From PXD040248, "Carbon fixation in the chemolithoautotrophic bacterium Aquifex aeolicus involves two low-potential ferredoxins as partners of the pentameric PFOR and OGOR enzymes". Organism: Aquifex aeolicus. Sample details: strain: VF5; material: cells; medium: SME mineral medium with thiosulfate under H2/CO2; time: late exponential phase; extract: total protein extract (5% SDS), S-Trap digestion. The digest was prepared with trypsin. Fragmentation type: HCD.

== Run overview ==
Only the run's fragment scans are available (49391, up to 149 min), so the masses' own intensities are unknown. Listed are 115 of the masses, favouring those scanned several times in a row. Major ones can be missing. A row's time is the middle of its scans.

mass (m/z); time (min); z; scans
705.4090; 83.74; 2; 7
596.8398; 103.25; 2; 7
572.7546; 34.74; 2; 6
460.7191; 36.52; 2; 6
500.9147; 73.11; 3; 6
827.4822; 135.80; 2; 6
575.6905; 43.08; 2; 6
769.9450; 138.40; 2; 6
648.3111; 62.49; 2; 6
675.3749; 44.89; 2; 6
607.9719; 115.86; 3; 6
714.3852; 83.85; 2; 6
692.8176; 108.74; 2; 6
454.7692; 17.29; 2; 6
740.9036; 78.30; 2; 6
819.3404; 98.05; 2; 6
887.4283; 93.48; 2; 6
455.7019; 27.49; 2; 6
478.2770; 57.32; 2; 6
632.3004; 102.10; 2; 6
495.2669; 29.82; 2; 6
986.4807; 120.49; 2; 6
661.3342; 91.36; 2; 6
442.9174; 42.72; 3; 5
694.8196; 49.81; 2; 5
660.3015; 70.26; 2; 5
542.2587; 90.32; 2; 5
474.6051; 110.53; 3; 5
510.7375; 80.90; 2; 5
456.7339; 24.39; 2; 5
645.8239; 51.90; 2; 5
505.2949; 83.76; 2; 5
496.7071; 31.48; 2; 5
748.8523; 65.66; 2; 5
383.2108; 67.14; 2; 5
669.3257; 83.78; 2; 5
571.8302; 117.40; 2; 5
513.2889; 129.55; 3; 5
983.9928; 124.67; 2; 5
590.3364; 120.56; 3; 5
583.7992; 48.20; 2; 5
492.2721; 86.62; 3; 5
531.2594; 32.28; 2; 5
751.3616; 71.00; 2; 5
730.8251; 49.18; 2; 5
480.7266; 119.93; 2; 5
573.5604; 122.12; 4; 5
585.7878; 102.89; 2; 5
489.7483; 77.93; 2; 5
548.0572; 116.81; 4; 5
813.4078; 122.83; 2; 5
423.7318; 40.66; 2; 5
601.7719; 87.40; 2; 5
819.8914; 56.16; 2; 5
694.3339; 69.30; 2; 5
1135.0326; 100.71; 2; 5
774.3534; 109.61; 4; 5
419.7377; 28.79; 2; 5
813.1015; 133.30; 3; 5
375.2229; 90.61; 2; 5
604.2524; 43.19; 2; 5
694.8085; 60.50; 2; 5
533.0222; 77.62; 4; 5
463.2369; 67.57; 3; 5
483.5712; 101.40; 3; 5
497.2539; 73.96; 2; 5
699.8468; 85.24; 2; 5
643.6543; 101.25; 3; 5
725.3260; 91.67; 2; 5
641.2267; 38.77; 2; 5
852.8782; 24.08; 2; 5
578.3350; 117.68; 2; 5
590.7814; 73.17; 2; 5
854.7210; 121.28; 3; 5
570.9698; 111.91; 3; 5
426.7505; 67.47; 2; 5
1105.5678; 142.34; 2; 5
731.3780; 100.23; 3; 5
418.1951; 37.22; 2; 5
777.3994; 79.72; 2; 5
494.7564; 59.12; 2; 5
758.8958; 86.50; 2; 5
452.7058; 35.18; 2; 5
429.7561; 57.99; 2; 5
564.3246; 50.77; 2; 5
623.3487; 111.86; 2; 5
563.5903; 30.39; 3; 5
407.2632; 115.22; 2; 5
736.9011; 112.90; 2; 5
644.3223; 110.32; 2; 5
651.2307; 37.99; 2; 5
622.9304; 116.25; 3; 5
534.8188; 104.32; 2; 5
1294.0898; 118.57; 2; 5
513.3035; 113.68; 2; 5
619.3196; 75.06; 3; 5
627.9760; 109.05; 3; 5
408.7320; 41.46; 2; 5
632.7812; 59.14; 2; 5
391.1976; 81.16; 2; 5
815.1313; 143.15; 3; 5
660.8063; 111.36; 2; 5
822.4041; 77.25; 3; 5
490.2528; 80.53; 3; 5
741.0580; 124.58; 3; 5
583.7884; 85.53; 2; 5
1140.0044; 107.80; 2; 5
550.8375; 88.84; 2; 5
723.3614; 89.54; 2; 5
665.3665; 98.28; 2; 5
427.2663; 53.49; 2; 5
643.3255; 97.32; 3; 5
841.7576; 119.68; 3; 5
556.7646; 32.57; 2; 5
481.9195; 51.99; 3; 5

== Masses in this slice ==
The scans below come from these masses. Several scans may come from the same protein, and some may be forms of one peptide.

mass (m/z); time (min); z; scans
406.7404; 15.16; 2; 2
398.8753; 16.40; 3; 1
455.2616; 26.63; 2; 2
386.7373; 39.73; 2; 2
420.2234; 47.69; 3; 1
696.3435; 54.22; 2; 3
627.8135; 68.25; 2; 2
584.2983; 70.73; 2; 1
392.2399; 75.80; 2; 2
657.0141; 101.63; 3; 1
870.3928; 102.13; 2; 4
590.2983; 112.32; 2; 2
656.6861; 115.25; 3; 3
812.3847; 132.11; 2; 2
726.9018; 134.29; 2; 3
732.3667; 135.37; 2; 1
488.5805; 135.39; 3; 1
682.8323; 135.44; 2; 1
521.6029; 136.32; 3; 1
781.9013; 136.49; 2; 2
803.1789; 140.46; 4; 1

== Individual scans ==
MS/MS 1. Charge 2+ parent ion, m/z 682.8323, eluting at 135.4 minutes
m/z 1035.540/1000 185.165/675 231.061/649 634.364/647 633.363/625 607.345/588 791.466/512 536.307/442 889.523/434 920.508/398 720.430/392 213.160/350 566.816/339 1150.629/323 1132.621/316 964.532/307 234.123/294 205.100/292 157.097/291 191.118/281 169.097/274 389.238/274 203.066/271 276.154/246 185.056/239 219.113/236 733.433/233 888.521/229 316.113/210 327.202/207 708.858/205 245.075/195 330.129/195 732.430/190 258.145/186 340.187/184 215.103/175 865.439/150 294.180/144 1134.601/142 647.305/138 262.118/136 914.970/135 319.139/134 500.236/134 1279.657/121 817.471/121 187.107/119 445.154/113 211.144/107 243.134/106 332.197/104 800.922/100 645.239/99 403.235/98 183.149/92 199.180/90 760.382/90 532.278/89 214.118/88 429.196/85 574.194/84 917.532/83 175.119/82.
Matches:
1. DDVDEAIAFIEK - almost certain, 99%
What each peak is: 203.066 a2 | 231.061 b2 | 258.145 y2-H2O | 276.154 y2 | 316.113 int. DEA | 330.129 b3 | 332.197 int. IAF | 389.238 y3 | 403.235 int. AIAF | 429.196 int. DEAI | 445.154 b4 | 536.307 y4 | 574.194 b5 | 607.345 y5 | 645.239 b6 | 720.430 y6 | 791.466 y7 | 920.508 y8 | 1035.540 y9 | 1134.601 y10

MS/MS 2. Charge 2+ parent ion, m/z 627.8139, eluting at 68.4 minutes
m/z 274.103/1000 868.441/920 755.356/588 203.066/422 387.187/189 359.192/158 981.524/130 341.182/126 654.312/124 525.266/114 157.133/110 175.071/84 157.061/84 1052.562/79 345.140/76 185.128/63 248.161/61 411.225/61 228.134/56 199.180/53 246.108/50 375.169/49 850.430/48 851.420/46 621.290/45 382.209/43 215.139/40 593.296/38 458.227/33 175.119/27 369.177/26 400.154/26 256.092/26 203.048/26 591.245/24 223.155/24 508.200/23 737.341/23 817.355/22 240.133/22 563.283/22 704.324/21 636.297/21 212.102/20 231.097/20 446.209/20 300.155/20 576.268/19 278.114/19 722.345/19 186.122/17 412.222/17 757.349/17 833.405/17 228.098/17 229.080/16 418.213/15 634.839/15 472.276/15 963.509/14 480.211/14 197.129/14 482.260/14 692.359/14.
Matches:
1. SDAIITENYTK - almost certain, 99%
What each peak is: 157.133 int. AI-CO | 175.071 a2 | 185.128 int. AI | 197.129 int. IT-H2O | 203.066 b2 | 215.139 int. IT | 231.097 int. TE | 246.108 a3 | 248.161 y2 | 256.092 b3-H2O | 274.103 b3 | 278.114 int. NY | 300.155 int. DAI | 345.140 int. TEN | 359.192 a4 | 369.177 b4-H2O | 387.187 b4 | 411.225 y3 | 458.227 int. ITEN | 482.260 b5-H2O | 508.200 int. TENY | 525.266 y4 | 636.297 y5-H2O | 654.312 y5 | 737.341 y6-H2O | 755.356 y6 | 850.430 y7-H2O | 851.420 y7-NH3 | 868.441 y7 | 963.509 y8-H2O | 981.524 y8 | 1052.562 y9

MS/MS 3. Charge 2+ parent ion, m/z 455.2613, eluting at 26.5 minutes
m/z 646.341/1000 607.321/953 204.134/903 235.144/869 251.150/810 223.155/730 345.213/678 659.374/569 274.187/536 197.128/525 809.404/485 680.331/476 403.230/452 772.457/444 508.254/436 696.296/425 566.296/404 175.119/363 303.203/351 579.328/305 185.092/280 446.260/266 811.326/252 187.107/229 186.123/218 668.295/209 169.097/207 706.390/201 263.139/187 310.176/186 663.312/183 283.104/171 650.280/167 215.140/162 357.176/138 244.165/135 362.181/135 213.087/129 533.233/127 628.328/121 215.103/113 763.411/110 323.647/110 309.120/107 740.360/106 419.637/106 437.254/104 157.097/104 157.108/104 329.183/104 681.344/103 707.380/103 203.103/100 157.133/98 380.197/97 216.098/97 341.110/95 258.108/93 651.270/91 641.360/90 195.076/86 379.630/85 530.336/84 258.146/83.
Matches: not identified

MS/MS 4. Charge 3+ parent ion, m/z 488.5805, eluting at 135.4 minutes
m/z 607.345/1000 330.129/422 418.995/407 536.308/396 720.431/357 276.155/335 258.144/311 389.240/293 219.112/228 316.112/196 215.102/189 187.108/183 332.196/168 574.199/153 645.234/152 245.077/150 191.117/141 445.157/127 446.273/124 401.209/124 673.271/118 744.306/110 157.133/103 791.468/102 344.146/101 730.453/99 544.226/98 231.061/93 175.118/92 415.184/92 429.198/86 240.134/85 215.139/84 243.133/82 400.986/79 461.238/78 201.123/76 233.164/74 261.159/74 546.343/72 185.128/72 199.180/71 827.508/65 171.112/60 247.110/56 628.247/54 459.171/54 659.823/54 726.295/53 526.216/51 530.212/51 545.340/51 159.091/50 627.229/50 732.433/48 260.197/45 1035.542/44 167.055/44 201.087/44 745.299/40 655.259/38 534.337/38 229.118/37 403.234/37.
Relative to scan 1, the neutral mass is about 99.07 Da heavier. Shared peaks include scan 1's y2, y3, y4, y5, y6, y7 and y9. Moved by the same mass: that scan's b2 to 330.129 (b3 here), b3 to 429.198 (b4 here), b4 to 544.226 (b5 here), b5 to 673.271 (b6 here), b6 to 744.306 (b7 here).
Matches:
1. VDDVDEAIAFIEK - almost certain, 99%
What each peak is: 157.133 int. AI-CO | 185.128 int. AI | 187.108 a2 | 191.117 int. AF-CO | 201.087 int. EA | 215.102 b2 | 215.139 int. IE-CO | 219.112 int. AF | 231.061 int. DD | 233.164 int. FI-CO | 243.133 int. IE | 245.077 int. DE | 258.144 y2-H2O | 261.159 int. FI | 276.155 y2 | 316.112 int. DEA | 330.129 b3 | 332.196 int. IAF | 344.146 int. VDE | 389.240 y3 | 403.234 int. AIAF | 415.184 int. VDEA | 429.198 b4 | 445.157 int. DDVD | 459.171 int. DVDE | 461.238 int. AFIE | 526.216 b5-H2O | 536.308 y4 | 544.226 b5 | 607.345 y5 | 655.259 b6-H2O | 673.271 b6 | 720.431 y6 | 726.295 b7-H2O | 744.306 b7 | 791.468 y7 | 1035.542 y9

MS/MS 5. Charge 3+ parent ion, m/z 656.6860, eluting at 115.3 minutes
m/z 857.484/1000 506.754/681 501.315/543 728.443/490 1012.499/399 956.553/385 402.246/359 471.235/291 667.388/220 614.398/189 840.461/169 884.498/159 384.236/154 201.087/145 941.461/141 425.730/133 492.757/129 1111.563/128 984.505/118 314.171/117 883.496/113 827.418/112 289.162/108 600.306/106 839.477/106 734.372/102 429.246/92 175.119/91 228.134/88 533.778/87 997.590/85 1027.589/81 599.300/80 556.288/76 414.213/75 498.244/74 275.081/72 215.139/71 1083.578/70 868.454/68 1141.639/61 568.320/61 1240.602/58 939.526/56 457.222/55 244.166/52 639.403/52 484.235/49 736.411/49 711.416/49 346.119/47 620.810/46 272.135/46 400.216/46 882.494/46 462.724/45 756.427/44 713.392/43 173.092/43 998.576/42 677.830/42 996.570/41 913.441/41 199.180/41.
Matches:
1. VQRPSVC(+57.02)NAVENLVINR - almost certain, 99%
What each peak is: 175.119 y1 | 228.134 b2 | 272.135 y2-NH3 | 275.081 int. C(+57.02)N | 289.162 y2 | 346.119 int. C(+57.02)NA | 384.236 b3 | 402.246 y3 | 414.213 b7(2+) | 429.246 y7(2+) | 462.724 b8-NH3(2+) | 471.235 b8(2+) | 498.244 b9-NH3(2+) | 501.315 y4 | 506.754 b9(2+) | 556.288 b10(2+) | 568.320 b5 | 614.398 y5 | 620.810 b11(2+) | 667.388 b6 | 677.830 b12(2+) | 711.416 y6-NH3 | 728.443 y6 | 734.372 b13(2+) | 827.418 b7 | 839.477 y7-H2O | 857.484 y7 | 939.526 y8-NH3 | 941.461 b8 | 956.553 y8 | 984.505 a9 | 1012.499 b9 | 1027.589 y9 | 1083.578 a10 | 1111.563 b10 | 1141.639 y10 | 1240.602 b11

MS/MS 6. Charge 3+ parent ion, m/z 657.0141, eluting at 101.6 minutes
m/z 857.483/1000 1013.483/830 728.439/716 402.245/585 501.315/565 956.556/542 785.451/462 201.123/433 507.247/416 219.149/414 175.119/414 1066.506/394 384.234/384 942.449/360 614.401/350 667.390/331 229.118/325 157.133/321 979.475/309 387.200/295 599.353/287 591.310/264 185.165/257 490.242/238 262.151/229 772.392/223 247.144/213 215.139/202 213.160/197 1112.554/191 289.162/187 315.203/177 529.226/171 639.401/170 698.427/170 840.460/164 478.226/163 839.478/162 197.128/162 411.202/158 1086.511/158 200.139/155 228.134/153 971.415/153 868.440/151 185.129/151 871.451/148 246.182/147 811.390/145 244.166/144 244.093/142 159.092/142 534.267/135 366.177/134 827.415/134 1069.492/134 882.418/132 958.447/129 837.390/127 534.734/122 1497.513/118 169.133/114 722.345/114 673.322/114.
Against scan 5, this peptide measures about 0.98 Da heavier. Recurring here: scan 5's y1, y2, y3, y4, y5, y6, y7 and y8. Moved by the same mass, divided by the ion's charge: scan 5's b8 to 942.449, b9 to 1013.483, b9(2+) to 507.247, b10 to 1112.554.
Matches:
1. VQRPSVC(+57.02)N(+0.98)AVENLVINR - almost certain, 99%
What each peak is: 175.119 y1 | 185.165 int. LV-CO | 200.139 a2 | 201.123 int. VE-CO | 213.160 int. LV | 228.134 b2 | 229.118 int. VE | 244.093 int. EN | 289.162 y2 | 384.234 b3 | 402.245 y3 | 501.315 y4 | 507.247 b9(2+) | 614.401 y5 | 667.390 b6 | 728.439 y6 | 827.415 b7 | 839.478 y7-H2O | 840.460 y7-NH3 | 857.483 y7 | 871.451 y15(2+) | 942.449 b8 | 956.556 y8 | 1013.483 b9 | 1112.554 b10

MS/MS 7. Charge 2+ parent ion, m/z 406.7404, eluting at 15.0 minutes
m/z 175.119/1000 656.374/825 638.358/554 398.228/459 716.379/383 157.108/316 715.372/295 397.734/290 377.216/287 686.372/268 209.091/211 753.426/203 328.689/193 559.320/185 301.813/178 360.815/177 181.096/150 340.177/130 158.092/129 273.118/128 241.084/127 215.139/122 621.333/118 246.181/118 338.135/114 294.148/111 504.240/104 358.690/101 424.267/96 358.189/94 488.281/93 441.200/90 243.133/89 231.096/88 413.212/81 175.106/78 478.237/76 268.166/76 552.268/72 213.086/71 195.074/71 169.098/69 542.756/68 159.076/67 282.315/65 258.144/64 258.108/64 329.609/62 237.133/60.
Matches:
1. RPAVVDR - almost certain, 99%
What each peak is: 157.108 y1-H2O | 158.092 y1-NH3 | 169.098 int. PA | 175.119 y1 | 237.133 b2-NH3 | 268.166 int. PAV | 273.118 y2-NH3 | 328.689 y6(2+) | 397.734 parent-H2O(2+) | 398.228 parent-NH3(2+) | 424.267 b4 | 488.281 y4 | 559.320 y5 | 621.333 b6-NH3 | 638.358 b6 | 656.374 y6

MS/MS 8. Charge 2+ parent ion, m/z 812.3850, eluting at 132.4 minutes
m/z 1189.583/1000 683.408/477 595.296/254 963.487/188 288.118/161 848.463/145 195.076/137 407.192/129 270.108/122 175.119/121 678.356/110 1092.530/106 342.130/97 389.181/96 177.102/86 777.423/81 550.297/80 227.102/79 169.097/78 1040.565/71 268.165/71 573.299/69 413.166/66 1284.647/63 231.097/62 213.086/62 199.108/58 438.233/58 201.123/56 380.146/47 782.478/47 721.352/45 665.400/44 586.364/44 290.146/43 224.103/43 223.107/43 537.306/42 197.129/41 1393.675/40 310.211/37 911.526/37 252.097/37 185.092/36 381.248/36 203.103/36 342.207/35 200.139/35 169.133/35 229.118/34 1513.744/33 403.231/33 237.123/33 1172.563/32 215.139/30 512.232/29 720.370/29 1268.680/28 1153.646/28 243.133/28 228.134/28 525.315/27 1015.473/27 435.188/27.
Matches:
1. ETGFPEDAVQFIDR - almost certain, 99%
What each peak is: 175.119 y1 | 199.108 int. PE-CO | 200.139 int. VQ-CO | 201.123 int. ID-CO | 203.103 a2 | 213.086 b2-H2O | 227.102 int. PE | 228.134 int. VQ | 229.118 int. ID | 231.097 b2 | 270.108 b3-H2O | 288.118 b3 | 290.146 y2 | 342.130 int. PED | 403.231 y3 | 407.192 a4 | 413.166 int. PEDA | 435.188 b4 | 512.232 int. PEDAV | 550.297 y4 | 595.296 y10(2+) | 678.356 y5 | 777.423 y6 | 848.463 y7 | 963.487 y8 | 1092.530 y9 | 1172.563 y10-NH3 | 1189.583 y10 | 1393.675 y12
Another precursor seems to contribute: APVLTLSLEGGMDIEEVPPDKVK (3+), giving 169.097 b2 | 268.165 b3 | 381.248 b4 | 683.408 y6 | 782.478 y7 | 1040.565 y9 | 1153.646 y10 | 1268.680 y11 | 1284.647 b13

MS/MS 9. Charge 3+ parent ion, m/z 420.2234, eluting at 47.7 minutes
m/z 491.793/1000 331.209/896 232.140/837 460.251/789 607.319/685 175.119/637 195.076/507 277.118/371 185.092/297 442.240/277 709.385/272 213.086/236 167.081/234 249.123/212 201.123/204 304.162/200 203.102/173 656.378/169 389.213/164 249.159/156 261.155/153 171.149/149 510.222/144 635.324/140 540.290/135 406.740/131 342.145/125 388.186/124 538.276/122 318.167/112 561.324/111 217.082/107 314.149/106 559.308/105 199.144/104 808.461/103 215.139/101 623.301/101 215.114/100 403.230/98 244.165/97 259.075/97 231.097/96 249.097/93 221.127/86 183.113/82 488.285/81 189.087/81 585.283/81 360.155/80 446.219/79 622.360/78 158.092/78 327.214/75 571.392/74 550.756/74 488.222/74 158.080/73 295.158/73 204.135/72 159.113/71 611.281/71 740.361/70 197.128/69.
Relative to scan 7, this peptide measures about 446.18 Da heavier. Shared peaks include that scan's y1, y4 and y6.
Matches:
1. EM(+15.99)GLRPAVVDR - almost certain, 99%
What each peak is: 158.092 y1-NH3 | 175.119 y1 | 213.086 b2-CH4SO | 259.075 b2-H2O | 389.213 y3 | 406.740 y7(2+) | 488.285 y4 | 491.793 y9(2+) | 585.283 b5-H2O | 656.378 y6

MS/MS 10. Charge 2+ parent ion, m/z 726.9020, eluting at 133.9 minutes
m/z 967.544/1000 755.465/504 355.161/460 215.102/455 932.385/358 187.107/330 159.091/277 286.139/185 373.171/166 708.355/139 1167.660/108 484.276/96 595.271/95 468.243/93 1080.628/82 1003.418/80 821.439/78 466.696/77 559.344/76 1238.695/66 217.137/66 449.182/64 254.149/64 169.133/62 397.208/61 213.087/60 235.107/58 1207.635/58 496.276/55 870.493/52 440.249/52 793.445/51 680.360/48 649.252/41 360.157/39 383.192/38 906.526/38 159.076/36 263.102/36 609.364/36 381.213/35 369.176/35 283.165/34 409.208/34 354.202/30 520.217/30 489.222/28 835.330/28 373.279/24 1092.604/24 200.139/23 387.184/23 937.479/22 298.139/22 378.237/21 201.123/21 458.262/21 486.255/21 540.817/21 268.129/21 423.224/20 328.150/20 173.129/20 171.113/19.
Matches:
1. DVASLPDPVGEIIK - almost certain, 99%
What each peak is: 159.076 int. AS | 171.113 int. VA | 173.129 int. SL-CO | 187.107 a2 | 201.123 int. SL | 213.087 int. PD | 215.102 b2 | 254.149 int. PVG | 268.129 b3-H2O | 286.139 b3 | 355.161 b4-H2O | 369.176 int. DPVG | 373.171 b4 | 373.279 y3 | 378.237 y7(2+) | 383.192 int. PVGE | 409.208 int. PDPV | 423.224 int. LPDP | 458.262 a5 | 468.243 b5-H2O | 484.276 y9(2+) | 486.255 b5 | 496.276 int. PVGEI | 540.817 y10(2+) | 559.344 y5 | 595.271 int. PDPVGE | 609.364 int. PVGEII | 755.465 y7 | 870.493 y8 | 967.544 y9 | 1080.628 y10 | 1167.660 y11 | 1238.695 y12

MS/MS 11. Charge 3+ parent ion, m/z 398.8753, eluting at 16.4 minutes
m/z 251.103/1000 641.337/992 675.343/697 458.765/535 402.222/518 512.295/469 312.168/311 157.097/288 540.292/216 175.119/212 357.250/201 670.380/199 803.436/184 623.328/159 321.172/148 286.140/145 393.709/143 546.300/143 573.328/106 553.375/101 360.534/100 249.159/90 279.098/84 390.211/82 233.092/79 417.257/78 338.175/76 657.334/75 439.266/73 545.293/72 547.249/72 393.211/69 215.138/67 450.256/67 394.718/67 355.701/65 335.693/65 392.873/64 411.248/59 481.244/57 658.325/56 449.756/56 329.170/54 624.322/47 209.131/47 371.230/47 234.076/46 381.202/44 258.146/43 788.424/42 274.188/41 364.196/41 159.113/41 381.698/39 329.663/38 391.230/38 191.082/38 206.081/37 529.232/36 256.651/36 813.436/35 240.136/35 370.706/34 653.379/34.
Matches:
1. DYIKEENRK - almost certain, 99%
What each peak is: 209.131 y3(2+) | 240.136 int. KE-H2O | 251.103 a2 | 258.146 int. KE | 279.098 b2 | 329.170 y5-H2O(2+) | 329.663 y5-NH3(2+) | 338.175 y5(2+) | 360.534 y8(3+) | 371.230 int. IKE | 392.873 parent-H2O(3+) | 393.211 parent-H2O(3+)+i | 393.709 y6-NH3(2+) | 402.222 y6(2+) | 417.257 y3 | 449.756 y7-H2O(2+) | 450.256 y7-NH3(2+) | 458.765 y7(2+) | 540.292 y8(2+) | 546.300 y4 | 657.334 y5-H2O | 675.343 y5 | 803.436 y6

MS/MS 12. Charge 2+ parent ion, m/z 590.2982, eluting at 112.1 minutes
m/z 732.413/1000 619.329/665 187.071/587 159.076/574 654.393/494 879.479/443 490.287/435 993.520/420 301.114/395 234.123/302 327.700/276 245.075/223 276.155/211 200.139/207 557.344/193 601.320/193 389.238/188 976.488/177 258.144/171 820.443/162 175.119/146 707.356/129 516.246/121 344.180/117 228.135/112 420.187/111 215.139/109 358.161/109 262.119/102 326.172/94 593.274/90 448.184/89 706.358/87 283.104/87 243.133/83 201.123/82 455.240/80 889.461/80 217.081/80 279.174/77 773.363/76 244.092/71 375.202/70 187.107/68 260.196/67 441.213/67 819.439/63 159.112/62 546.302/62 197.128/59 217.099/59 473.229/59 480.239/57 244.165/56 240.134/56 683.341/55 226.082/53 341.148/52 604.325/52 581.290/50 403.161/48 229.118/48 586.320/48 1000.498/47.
Matches: none found

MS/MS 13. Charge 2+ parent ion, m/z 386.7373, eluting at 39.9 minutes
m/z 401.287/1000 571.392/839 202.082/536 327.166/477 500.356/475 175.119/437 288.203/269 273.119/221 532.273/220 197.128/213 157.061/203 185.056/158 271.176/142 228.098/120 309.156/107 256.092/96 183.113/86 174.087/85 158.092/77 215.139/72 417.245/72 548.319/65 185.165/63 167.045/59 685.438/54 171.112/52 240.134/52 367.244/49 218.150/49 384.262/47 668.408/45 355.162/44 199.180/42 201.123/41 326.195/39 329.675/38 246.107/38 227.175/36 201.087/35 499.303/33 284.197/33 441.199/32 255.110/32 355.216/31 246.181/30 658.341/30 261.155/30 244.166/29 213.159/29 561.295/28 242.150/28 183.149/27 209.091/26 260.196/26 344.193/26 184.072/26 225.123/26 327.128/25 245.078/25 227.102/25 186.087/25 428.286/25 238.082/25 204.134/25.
Matches:
1. SNAVILR - almost certain, 99%
What each peak is: 158.092 y1-NH3 | 171.112 int. AV | 174.087 a2 | 175.119 y1 | 184.072 b2-H2O | 185.056 b2-NH3 | 185.165 int. VI-CO | 186.087 int. NA | 199.180 int. IL-CO | 202.082 b2 | 213.159 int. VI | 227.175 int. IL | 255.110 b3-H2O | 256.092 b3-NH3 | 271.176 y2-NH3 | 273.119 b3 | 284.197 int. AVI | 288.203 y2 | 355.162 b4-NH3 | 384.262 y3-NH3 | 401.287 y3 | 500.356 y4 | 571.392 y5 | 668.408 y6-NH3 | 685.438 y6

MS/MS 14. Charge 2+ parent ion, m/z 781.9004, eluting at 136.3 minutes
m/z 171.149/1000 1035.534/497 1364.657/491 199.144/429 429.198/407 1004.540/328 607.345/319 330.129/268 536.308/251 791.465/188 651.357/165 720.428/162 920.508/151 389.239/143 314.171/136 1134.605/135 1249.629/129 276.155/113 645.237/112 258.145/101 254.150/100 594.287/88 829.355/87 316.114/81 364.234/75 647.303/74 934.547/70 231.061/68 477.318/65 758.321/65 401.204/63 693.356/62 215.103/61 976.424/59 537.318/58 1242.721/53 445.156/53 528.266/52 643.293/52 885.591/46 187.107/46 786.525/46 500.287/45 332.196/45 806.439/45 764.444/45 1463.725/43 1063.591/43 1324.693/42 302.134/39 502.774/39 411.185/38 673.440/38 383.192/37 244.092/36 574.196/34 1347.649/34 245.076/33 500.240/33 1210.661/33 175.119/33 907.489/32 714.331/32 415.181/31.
Relative to scan 4, this peptide measures about 99.07 Da heavier. Recurring here: scan 4's y2, y3, y4, y5, y6, y7 and y9. Moved by the same mass: that scan's b2 to 314.171 (b3 here), b3 to 429.198 (b4 here), b4 to 528.266 (b5 here), b5 to 643.293 (b6 here).
Matches:
1. VVDDVDEAIAFIEK - almost certain, 99%
What each peak is: 171.149 a2 | 187.107 int. VD-CO | 199.144 b2 | 215.103 int. VD | 231.061 int. DD | 245.076 int. DE | 258.145 y2-H2O | 276.155 y2 | 314.171 b3 | 316.114 int. DEA | 330.129 int. VDD | 332.196 int. IAF | 389.239 y3 | 401.204 a4 | 411.185 b4-H2O | 415.181 int. VDEA | 429.198 b4 | 445.156 int. DDVD | 528.266 b5 | 536.308 y4 | 607.345 y5 | 643.293 b6 | 720.428 y6 | 791.465 y7 | 920.508 y8 | 1035.534 y9 | 1134.605 y10 | 1249.629 y11 | 1364.657 y12 | 1463.725 y13
Another precursor seems to contribute: LIHLPVIVGGENVPTLVGGEGFK (3+), giving 364.234 b3 | 477.318 b4 | 594.287 y6 | 673.440 b6 | 693.356 y7 | 786.525 b7 | 806.439 y8 | 885.591 b8 | 907.489 y9 | 1004.540 y10 | 1242.721 b12

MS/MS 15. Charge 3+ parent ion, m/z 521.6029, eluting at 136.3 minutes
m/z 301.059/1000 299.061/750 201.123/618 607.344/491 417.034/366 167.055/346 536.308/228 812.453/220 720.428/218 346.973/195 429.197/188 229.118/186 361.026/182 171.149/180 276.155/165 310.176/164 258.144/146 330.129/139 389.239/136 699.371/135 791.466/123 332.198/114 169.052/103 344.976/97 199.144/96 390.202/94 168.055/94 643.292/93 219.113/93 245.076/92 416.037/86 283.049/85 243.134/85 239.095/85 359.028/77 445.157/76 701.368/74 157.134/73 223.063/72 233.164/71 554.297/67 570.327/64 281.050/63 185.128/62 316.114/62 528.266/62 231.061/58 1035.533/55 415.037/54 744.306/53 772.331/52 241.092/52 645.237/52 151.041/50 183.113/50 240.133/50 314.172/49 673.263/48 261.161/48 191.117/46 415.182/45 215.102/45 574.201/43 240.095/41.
The same neutral mass as scan 14, at another charge and at about the same time. The peaks in common include that scan's b6, y2, y3, y4, y5, y6, y7 and y9.
Matches:
1. VVDDVDEAIAFIEK - almost certain, 99%
What each peak is: 171.149 a2 | 199.144 b2 | 258.144 y2-H2O | 276.155 y2 | 314.172 b3 | 316.114 int. DEA | 330.129 int. VDD | 332.198 int. IAF | 389.239 y3 | 390.202 int. FIE | 415.182 int. VDEA | 429.197 b4 | 445.157 int. DDVD | 528.266 b5 | 536.308 y4 | 607.344 y5 | 643.292 b6 | 720.428 y6 | 772.331 b7 | 791.466 y7 | 1035.533 y9

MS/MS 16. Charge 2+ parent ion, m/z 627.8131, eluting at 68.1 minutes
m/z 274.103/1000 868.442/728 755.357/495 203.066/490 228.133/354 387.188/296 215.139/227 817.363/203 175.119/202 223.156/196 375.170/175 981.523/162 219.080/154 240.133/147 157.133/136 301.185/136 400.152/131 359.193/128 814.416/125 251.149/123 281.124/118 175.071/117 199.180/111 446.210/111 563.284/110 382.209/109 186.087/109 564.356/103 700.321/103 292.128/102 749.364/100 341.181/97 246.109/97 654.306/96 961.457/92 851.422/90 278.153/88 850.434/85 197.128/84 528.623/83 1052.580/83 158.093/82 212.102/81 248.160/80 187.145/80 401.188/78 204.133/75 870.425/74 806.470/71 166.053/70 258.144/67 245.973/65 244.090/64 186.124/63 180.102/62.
The same precursor as scan 2 and at about the same time. Recurring here: that scan's b2, b3, b4, y2, y5, y6, y7 and y8.
Matches:
1. SDAIITENYTK - almost certain, 99%
What each peak is: 175.071 a2 | 187.145 int. IT-CO | 197.128 int. IT-H2O | 203.066 b2 | 215.139 int. IT | 244.090 int. EN | 246.109 a3 | 248.160 y2 | 274.103 b3 | 359.193 a4 | 387.188 b4 | 654.306 y5 | 755.357 y6 | 850.434 y7-H2O | 851.422 y7-NH3 | 868.442 y7 | 981.523 y8

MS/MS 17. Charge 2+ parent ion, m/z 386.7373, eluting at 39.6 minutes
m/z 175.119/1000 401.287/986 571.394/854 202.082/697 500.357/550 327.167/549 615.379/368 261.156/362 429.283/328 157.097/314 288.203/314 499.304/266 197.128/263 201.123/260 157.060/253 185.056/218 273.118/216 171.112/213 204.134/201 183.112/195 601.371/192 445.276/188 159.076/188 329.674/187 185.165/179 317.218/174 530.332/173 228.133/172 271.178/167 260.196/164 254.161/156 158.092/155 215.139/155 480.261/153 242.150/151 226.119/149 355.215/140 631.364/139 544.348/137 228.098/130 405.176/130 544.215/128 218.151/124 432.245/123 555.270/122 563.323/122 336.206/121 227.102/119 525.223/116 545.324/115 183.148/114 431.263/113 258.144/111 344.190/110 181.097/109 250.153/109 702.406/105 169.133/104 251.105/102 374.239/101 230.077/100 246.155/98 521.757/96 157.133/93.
The same precursor as scan 13 and at about the same time. Shared peaks include scan 13's b2, b3, y1, y2, y3, y4 and y5.
Matches:
1. SNAVILR - almost certain, 98%
What each peak is: 158.092 y1-NH3 | 175.119 y1 | 185.056 b2-NH3 | 202.082 b2 | 271.178 y2-NH3 | 273.118 b3 | 288.203 y2 | 401.287 y3 | 500.357 y4 | 571.394 y5

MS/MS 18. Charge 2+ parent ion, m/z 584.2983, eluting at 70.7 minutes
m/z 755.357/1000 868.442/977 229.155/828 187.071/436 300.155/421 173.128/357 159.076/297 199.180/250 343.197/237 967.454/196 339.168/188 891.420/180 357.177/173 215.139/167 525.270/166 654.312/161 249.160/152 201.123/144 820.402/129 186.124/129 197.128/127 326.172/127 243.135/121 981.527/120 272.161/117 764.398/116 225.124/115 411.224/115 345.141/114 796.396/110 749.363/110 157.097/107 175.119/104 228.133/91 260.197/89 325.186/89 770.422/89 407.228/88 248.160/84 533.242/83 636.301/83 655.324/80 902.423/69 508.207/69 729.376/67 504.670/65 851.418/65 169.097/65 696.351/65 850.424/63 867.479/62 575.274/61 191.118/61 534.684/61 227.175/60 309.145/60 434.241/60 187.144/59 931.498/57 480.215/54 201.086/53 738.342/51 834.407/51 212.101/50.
Compared with scan 16, this peptide measures about 87.03 Da lighter. The peaks in common include that scan's y2, y5, y6, y7 and y8. Moved by the same mass: that scan's b3 to 187.071 (b2 here), b4 to 300.155 (b3 here).
Matches:
1. DAIITENYTK - almost certain, 99%
What each peak is: 159.076 a2 | 187.071 b2 | 187.144 int. IT-CO | 197.128 int. IT-H2O | 199.180 int. II-CO | 215.139 int. IT | 227.175 int. II | 248.160 y2 | 272.161 a3 | 300.155 b3 | 345.141 int. TEN | 411.224 y3 | 508.207 int. TENY | 525.270 y4 | 636.301 y5-H2O | 654.312 y5 | 755.357 y6 | 850.424 y7-H2O | 851.418 y7-NH3 | 868.442 y7 | 902.423 b8-H2O | 981.527 y8

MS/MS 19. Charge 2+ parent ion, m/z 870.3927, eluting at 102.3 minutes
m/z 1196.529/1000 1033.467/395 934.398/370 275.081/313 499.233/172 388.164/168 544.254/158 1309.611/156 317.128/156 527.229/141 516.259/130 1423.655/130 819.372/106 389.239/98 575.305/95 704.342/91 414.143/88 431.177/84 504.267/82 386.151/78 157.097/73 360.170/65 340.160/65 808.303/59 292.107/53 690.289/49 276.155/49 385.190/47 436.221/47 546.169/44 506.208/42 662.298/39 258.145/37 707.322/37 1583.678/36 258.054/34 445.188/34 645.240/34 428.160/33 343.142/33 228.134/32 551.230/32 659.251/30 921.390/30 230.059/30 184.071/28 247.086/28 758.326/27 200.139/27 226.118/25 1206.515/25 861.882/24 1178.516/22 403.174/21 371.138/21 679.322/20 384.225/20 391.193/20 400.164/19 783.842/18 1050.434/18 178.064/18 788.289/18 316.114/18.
Matches:
1. GVC(+57.02)NIYVDDEADLEK - almost certain, 99%
What each peak is: 157.097 b2 | 200.139 int. NI-CO | 228.134 int. NI | 247.086 int. C(+57.02)N-CO | 258.145 y2-H2O | 275.081 int. C(+57.02)N | 276.155 y2 | 316.114 int. DEA | 317.128 b3 | 388.164 int. C(+57.02)NI | 389.239 y3 | 414.143 b4-NH3 | 504.267 y4 | 516.259 a5 | 527.229 b5-NH3 | 544.254 b5 | 551.230 int. C(+57.02)NIY | 575.305 y5 | 679.322 a6 | 690.289 b6-NH3 | 704.342 y6 | 707.322 b6 | 819.372 y7 | 861.882 parent-NH3(2+) | 934.398 y8 | 1033.467 y9 | 1178.516 y10-H2O | 1196.529 y10 | 1309.611 y11 | 1423.655 y12 | 1583.678 y13

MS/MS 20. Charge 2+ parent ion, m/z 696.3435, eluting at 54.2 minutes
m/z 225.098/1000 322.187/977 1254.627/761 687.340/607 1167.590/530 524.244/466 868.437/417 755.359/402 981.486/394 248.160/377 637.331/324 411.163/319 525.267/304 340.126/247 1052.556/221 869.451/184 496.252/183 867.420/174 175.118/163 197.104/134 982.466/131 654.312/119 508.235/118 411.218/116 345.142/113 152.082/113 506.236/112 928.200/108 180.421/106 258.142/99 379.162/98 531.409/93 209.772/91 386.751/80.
Relative to scan 2, the neutral mass is about 137.06 Da heavier. The peaks in common include scan 2's y2, y4, y5, y6, y7 and y9. Moved by the same mass: that scan's b2 to 340.126 (b3 here), b3 to 411.163 (b4 here), b4 to 524.244 (b5 here).
Matches:
1. HSDAIITENYTK - almost certain, 99%
What each peak is: 197.104 a2 | 225.098 b2 | 248.160 y2 | 340.126 b3 | 345.142 int. TEN | 379.162 int. NYT | 411.163 b4 | 496.252 a5 | 506.236 b5-H2O | 508.235 y4-NH3 | 524.244 b5 | 525.267 y4 | 637.331 b6 | 654.312 y5 | 687.340 parent-H2O(2+) | 755.359 y6 | 867.420 b8 | 868.437 y7 | 1052.556 y9 | 1167.590 y10 | 1254.627 y11

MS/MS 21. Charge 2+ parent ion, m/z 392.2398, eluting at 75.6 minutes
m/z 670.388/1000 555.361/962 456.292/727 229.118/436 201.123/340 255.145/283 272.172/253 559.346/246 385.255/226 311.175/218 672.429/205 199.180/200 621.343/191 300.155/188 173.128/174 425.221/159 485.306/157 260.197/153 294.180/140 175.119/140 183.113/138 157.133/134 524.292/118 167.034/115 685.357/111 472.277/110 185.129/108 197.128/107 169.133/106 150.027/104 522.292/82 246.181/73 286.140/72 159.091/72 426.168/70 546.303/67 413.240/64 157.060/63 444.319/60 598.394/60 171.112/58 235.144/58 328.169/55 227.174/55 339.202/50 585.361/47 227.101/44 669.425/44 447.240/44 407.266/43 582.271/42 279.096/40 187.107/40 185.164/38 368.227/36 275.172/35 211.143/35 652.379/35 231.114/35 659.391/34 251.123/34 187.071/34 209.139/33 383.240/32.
Matches:
1. IDVAIPR - almost certain, 99%
What each peak is: 157.133 int. AI-CO | 171.112 int. VA | 175.119 y1 | 185.129 int. AI | 201.123 a2 | 211.143 int. IP | 229.118 b2 | 255.145 y2-NH3 | 272.172 y2 | 286.140 int. DVA | 368.227 y3-NH3 | 385.255 y3 | 456.292 y4 | 555.361 y5 | 652.379 y6-H2O | 670.388 y6

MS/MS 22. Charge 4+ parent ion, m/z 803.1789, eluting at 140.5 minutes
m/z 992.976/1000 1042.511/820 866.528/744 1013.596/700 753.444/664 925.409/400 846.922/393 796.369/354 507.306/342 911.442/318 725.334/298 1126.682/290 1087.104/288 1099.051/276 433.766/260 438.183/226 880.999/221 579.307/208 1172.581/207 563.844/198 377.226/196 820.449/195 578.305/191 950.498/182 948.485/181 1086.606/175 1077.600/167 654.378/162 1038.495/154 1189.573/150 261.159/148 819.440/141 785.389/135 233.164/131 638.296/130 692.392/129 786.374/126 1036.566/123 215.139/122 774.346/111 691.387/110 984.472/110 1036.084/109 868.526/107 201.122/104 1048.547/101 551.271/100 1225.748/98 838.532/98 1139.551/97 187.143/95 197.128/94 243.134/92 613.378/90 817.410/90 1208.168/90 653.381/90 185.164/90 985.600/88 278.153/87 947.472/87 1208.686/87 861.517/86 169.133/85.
Matches:
1. MRVPLGVIFIVYESRPNVTIEASSLC(+57.02)MK - almost certain, 99%
What each peak is: 169.133 int. VP-CO | 187.143 int. TI-CO | 197.128 int. VP | 201.122 int. VT | 215.139 int. TI | 233.164 int. IF-CO | 243.134 int. IE | 261.159 int. IF | 278.153 y2 | 377.226 b7(2+) | 433.766 b8(2+) | 438.183 y3 | 507.306 b9(2+) | 551.271 y4 | 563.844 b10(2+) | 613.378 b11(2+) | 638.296 y5 | 654.378 b6 | 725.334 y6 | 753.444 b7 | 796.369 y7 | 838.532 a8 | 846.922 y15(2+) | 866.528 b8 | 880.999 b15(2+) | 911.442 y16(2+) | 925.409 y8 | 984.472 y17-NH3(2+) | 985.600 a9 | 992.976 y17(2+) | 1013.596 b9 | 1036.084 b18(2+) | 1038.495 y9 | 1042.511 y18(2+) | 1077.600 b19-H2O(2+) | 1086.606 b19(2+) | 1087.104 b19(2+)+i | 1099.051 y19(2+) | 1126.682 b10 | 1139.551 y10 | 1172.581 y20(2+) | 1225.748 b11

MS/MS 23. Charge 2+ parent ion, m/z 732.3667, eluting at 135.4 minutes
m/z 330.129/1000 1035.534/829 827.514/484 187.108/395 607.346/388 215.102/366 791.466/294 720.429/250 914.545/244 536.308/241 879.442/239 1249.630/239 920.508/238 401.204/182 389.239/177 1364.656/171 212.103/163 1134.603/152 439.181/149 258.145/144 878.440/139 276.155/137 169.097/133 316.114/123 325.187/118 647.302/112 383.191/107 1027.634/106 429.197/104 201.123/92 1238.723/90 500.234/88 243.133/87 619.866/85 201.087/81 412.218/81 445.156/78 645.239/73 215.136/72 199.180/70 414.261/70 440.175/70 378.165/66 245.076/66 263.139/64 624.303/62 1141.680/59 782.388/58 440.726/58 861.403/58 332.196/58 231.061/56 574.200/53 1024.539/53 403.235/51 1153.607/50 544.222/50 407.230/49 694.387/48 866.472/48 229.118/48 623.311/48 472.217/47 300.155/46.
Same neutral mass as scan 4, at another charge and at about the same time. Recurring here: scan 4's b5, y2, y3, y4, y5, y6, y7 and y9.
Matches:
1. VDDVDEAIAFIEK - almost certain, 99%
What each peak is: 187.108 a2 | 201.087 int. EA | 215.102 b2 | 231.061 int. DD | 243.133 int. IE | 245.076 int. DE | 258.145 y2-H2O | 276.155 y2 | 316.114 int. DEA | 330.129 b3 | 332.196 int. IAF | 389.239 y3 | 401.204 a4 | 403.235 int. AIAF | 429.197 b4 | 445.156 int. DDVD | 536.308 y4 | 544.222 b5 | 607.346 y5 | 720.429 y6 | 791.466 y7 | 920.508 y8 | 1035.534 y9 | 1134.603 y10 | 1249.630 y11 | 1364.656 y12

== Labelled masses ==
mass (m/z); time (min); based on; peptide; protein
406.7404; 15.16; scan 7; RPAVVDR; proA
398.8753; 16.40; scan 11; DYIKEENRK; proA
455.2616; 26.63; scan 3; not assigned; -
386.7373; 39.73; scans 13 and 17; SNAVILR; proA
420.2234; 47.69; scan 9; EM(+15.99)GLRPAVVDR; proA
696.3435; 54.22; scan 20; HSDAIITENYTK; proA
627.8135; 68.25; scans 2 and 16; SDAIITENYTK; proA
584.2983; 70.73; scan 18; DAIITENYTK; proA
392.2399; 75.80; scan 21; IDVAIPR; proA
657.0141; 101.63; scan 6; VQRPSVC(+57.02)N(+0.98)AVENLVINR; proA
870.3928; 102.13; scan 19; GVC(+57.02)NIYVDDEADLEK; proA
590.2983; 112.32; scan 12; not assigned; -
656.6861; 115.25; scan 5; VQRPSVC(+57.02)NAVENLVINR; proA
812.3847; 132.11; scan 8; ETGFPEDAVQFIDR; proA
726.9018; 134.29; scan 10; DVASLPDPVGEIIK; proA
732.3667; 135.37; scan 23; VDDVDEAIAFIEK; proA
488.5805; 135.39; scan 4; VDDVDEAIAFIEK; proA
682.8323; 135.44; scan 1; DDVDEAIAFIEK; proA
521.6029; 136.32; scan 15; VVDDVDEAIAFIEK; proA
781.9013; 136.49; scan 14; VVDDVDEAIAFIEK; proA
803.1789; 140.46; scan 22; MRVPLGVIFIVYESRPNVTIEASSLC(+57.02)MK; proA

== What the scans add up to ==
- Scans 1, 2, 4, 5, 6, 7, 8, 9, 10, 11, 13, 14, 15, 16, 17, 18, 19, 20, 21, 22 and 23: 16 peptides of Gamma-glutamyl phosphate reductase (proA, O67166). These scans cover residues 42-50, 57-67, 84-97, 110-137, 139-145, 167-180, 196-202, 225-239, 249-265, 328-341 and 346-357 of its 435 residues.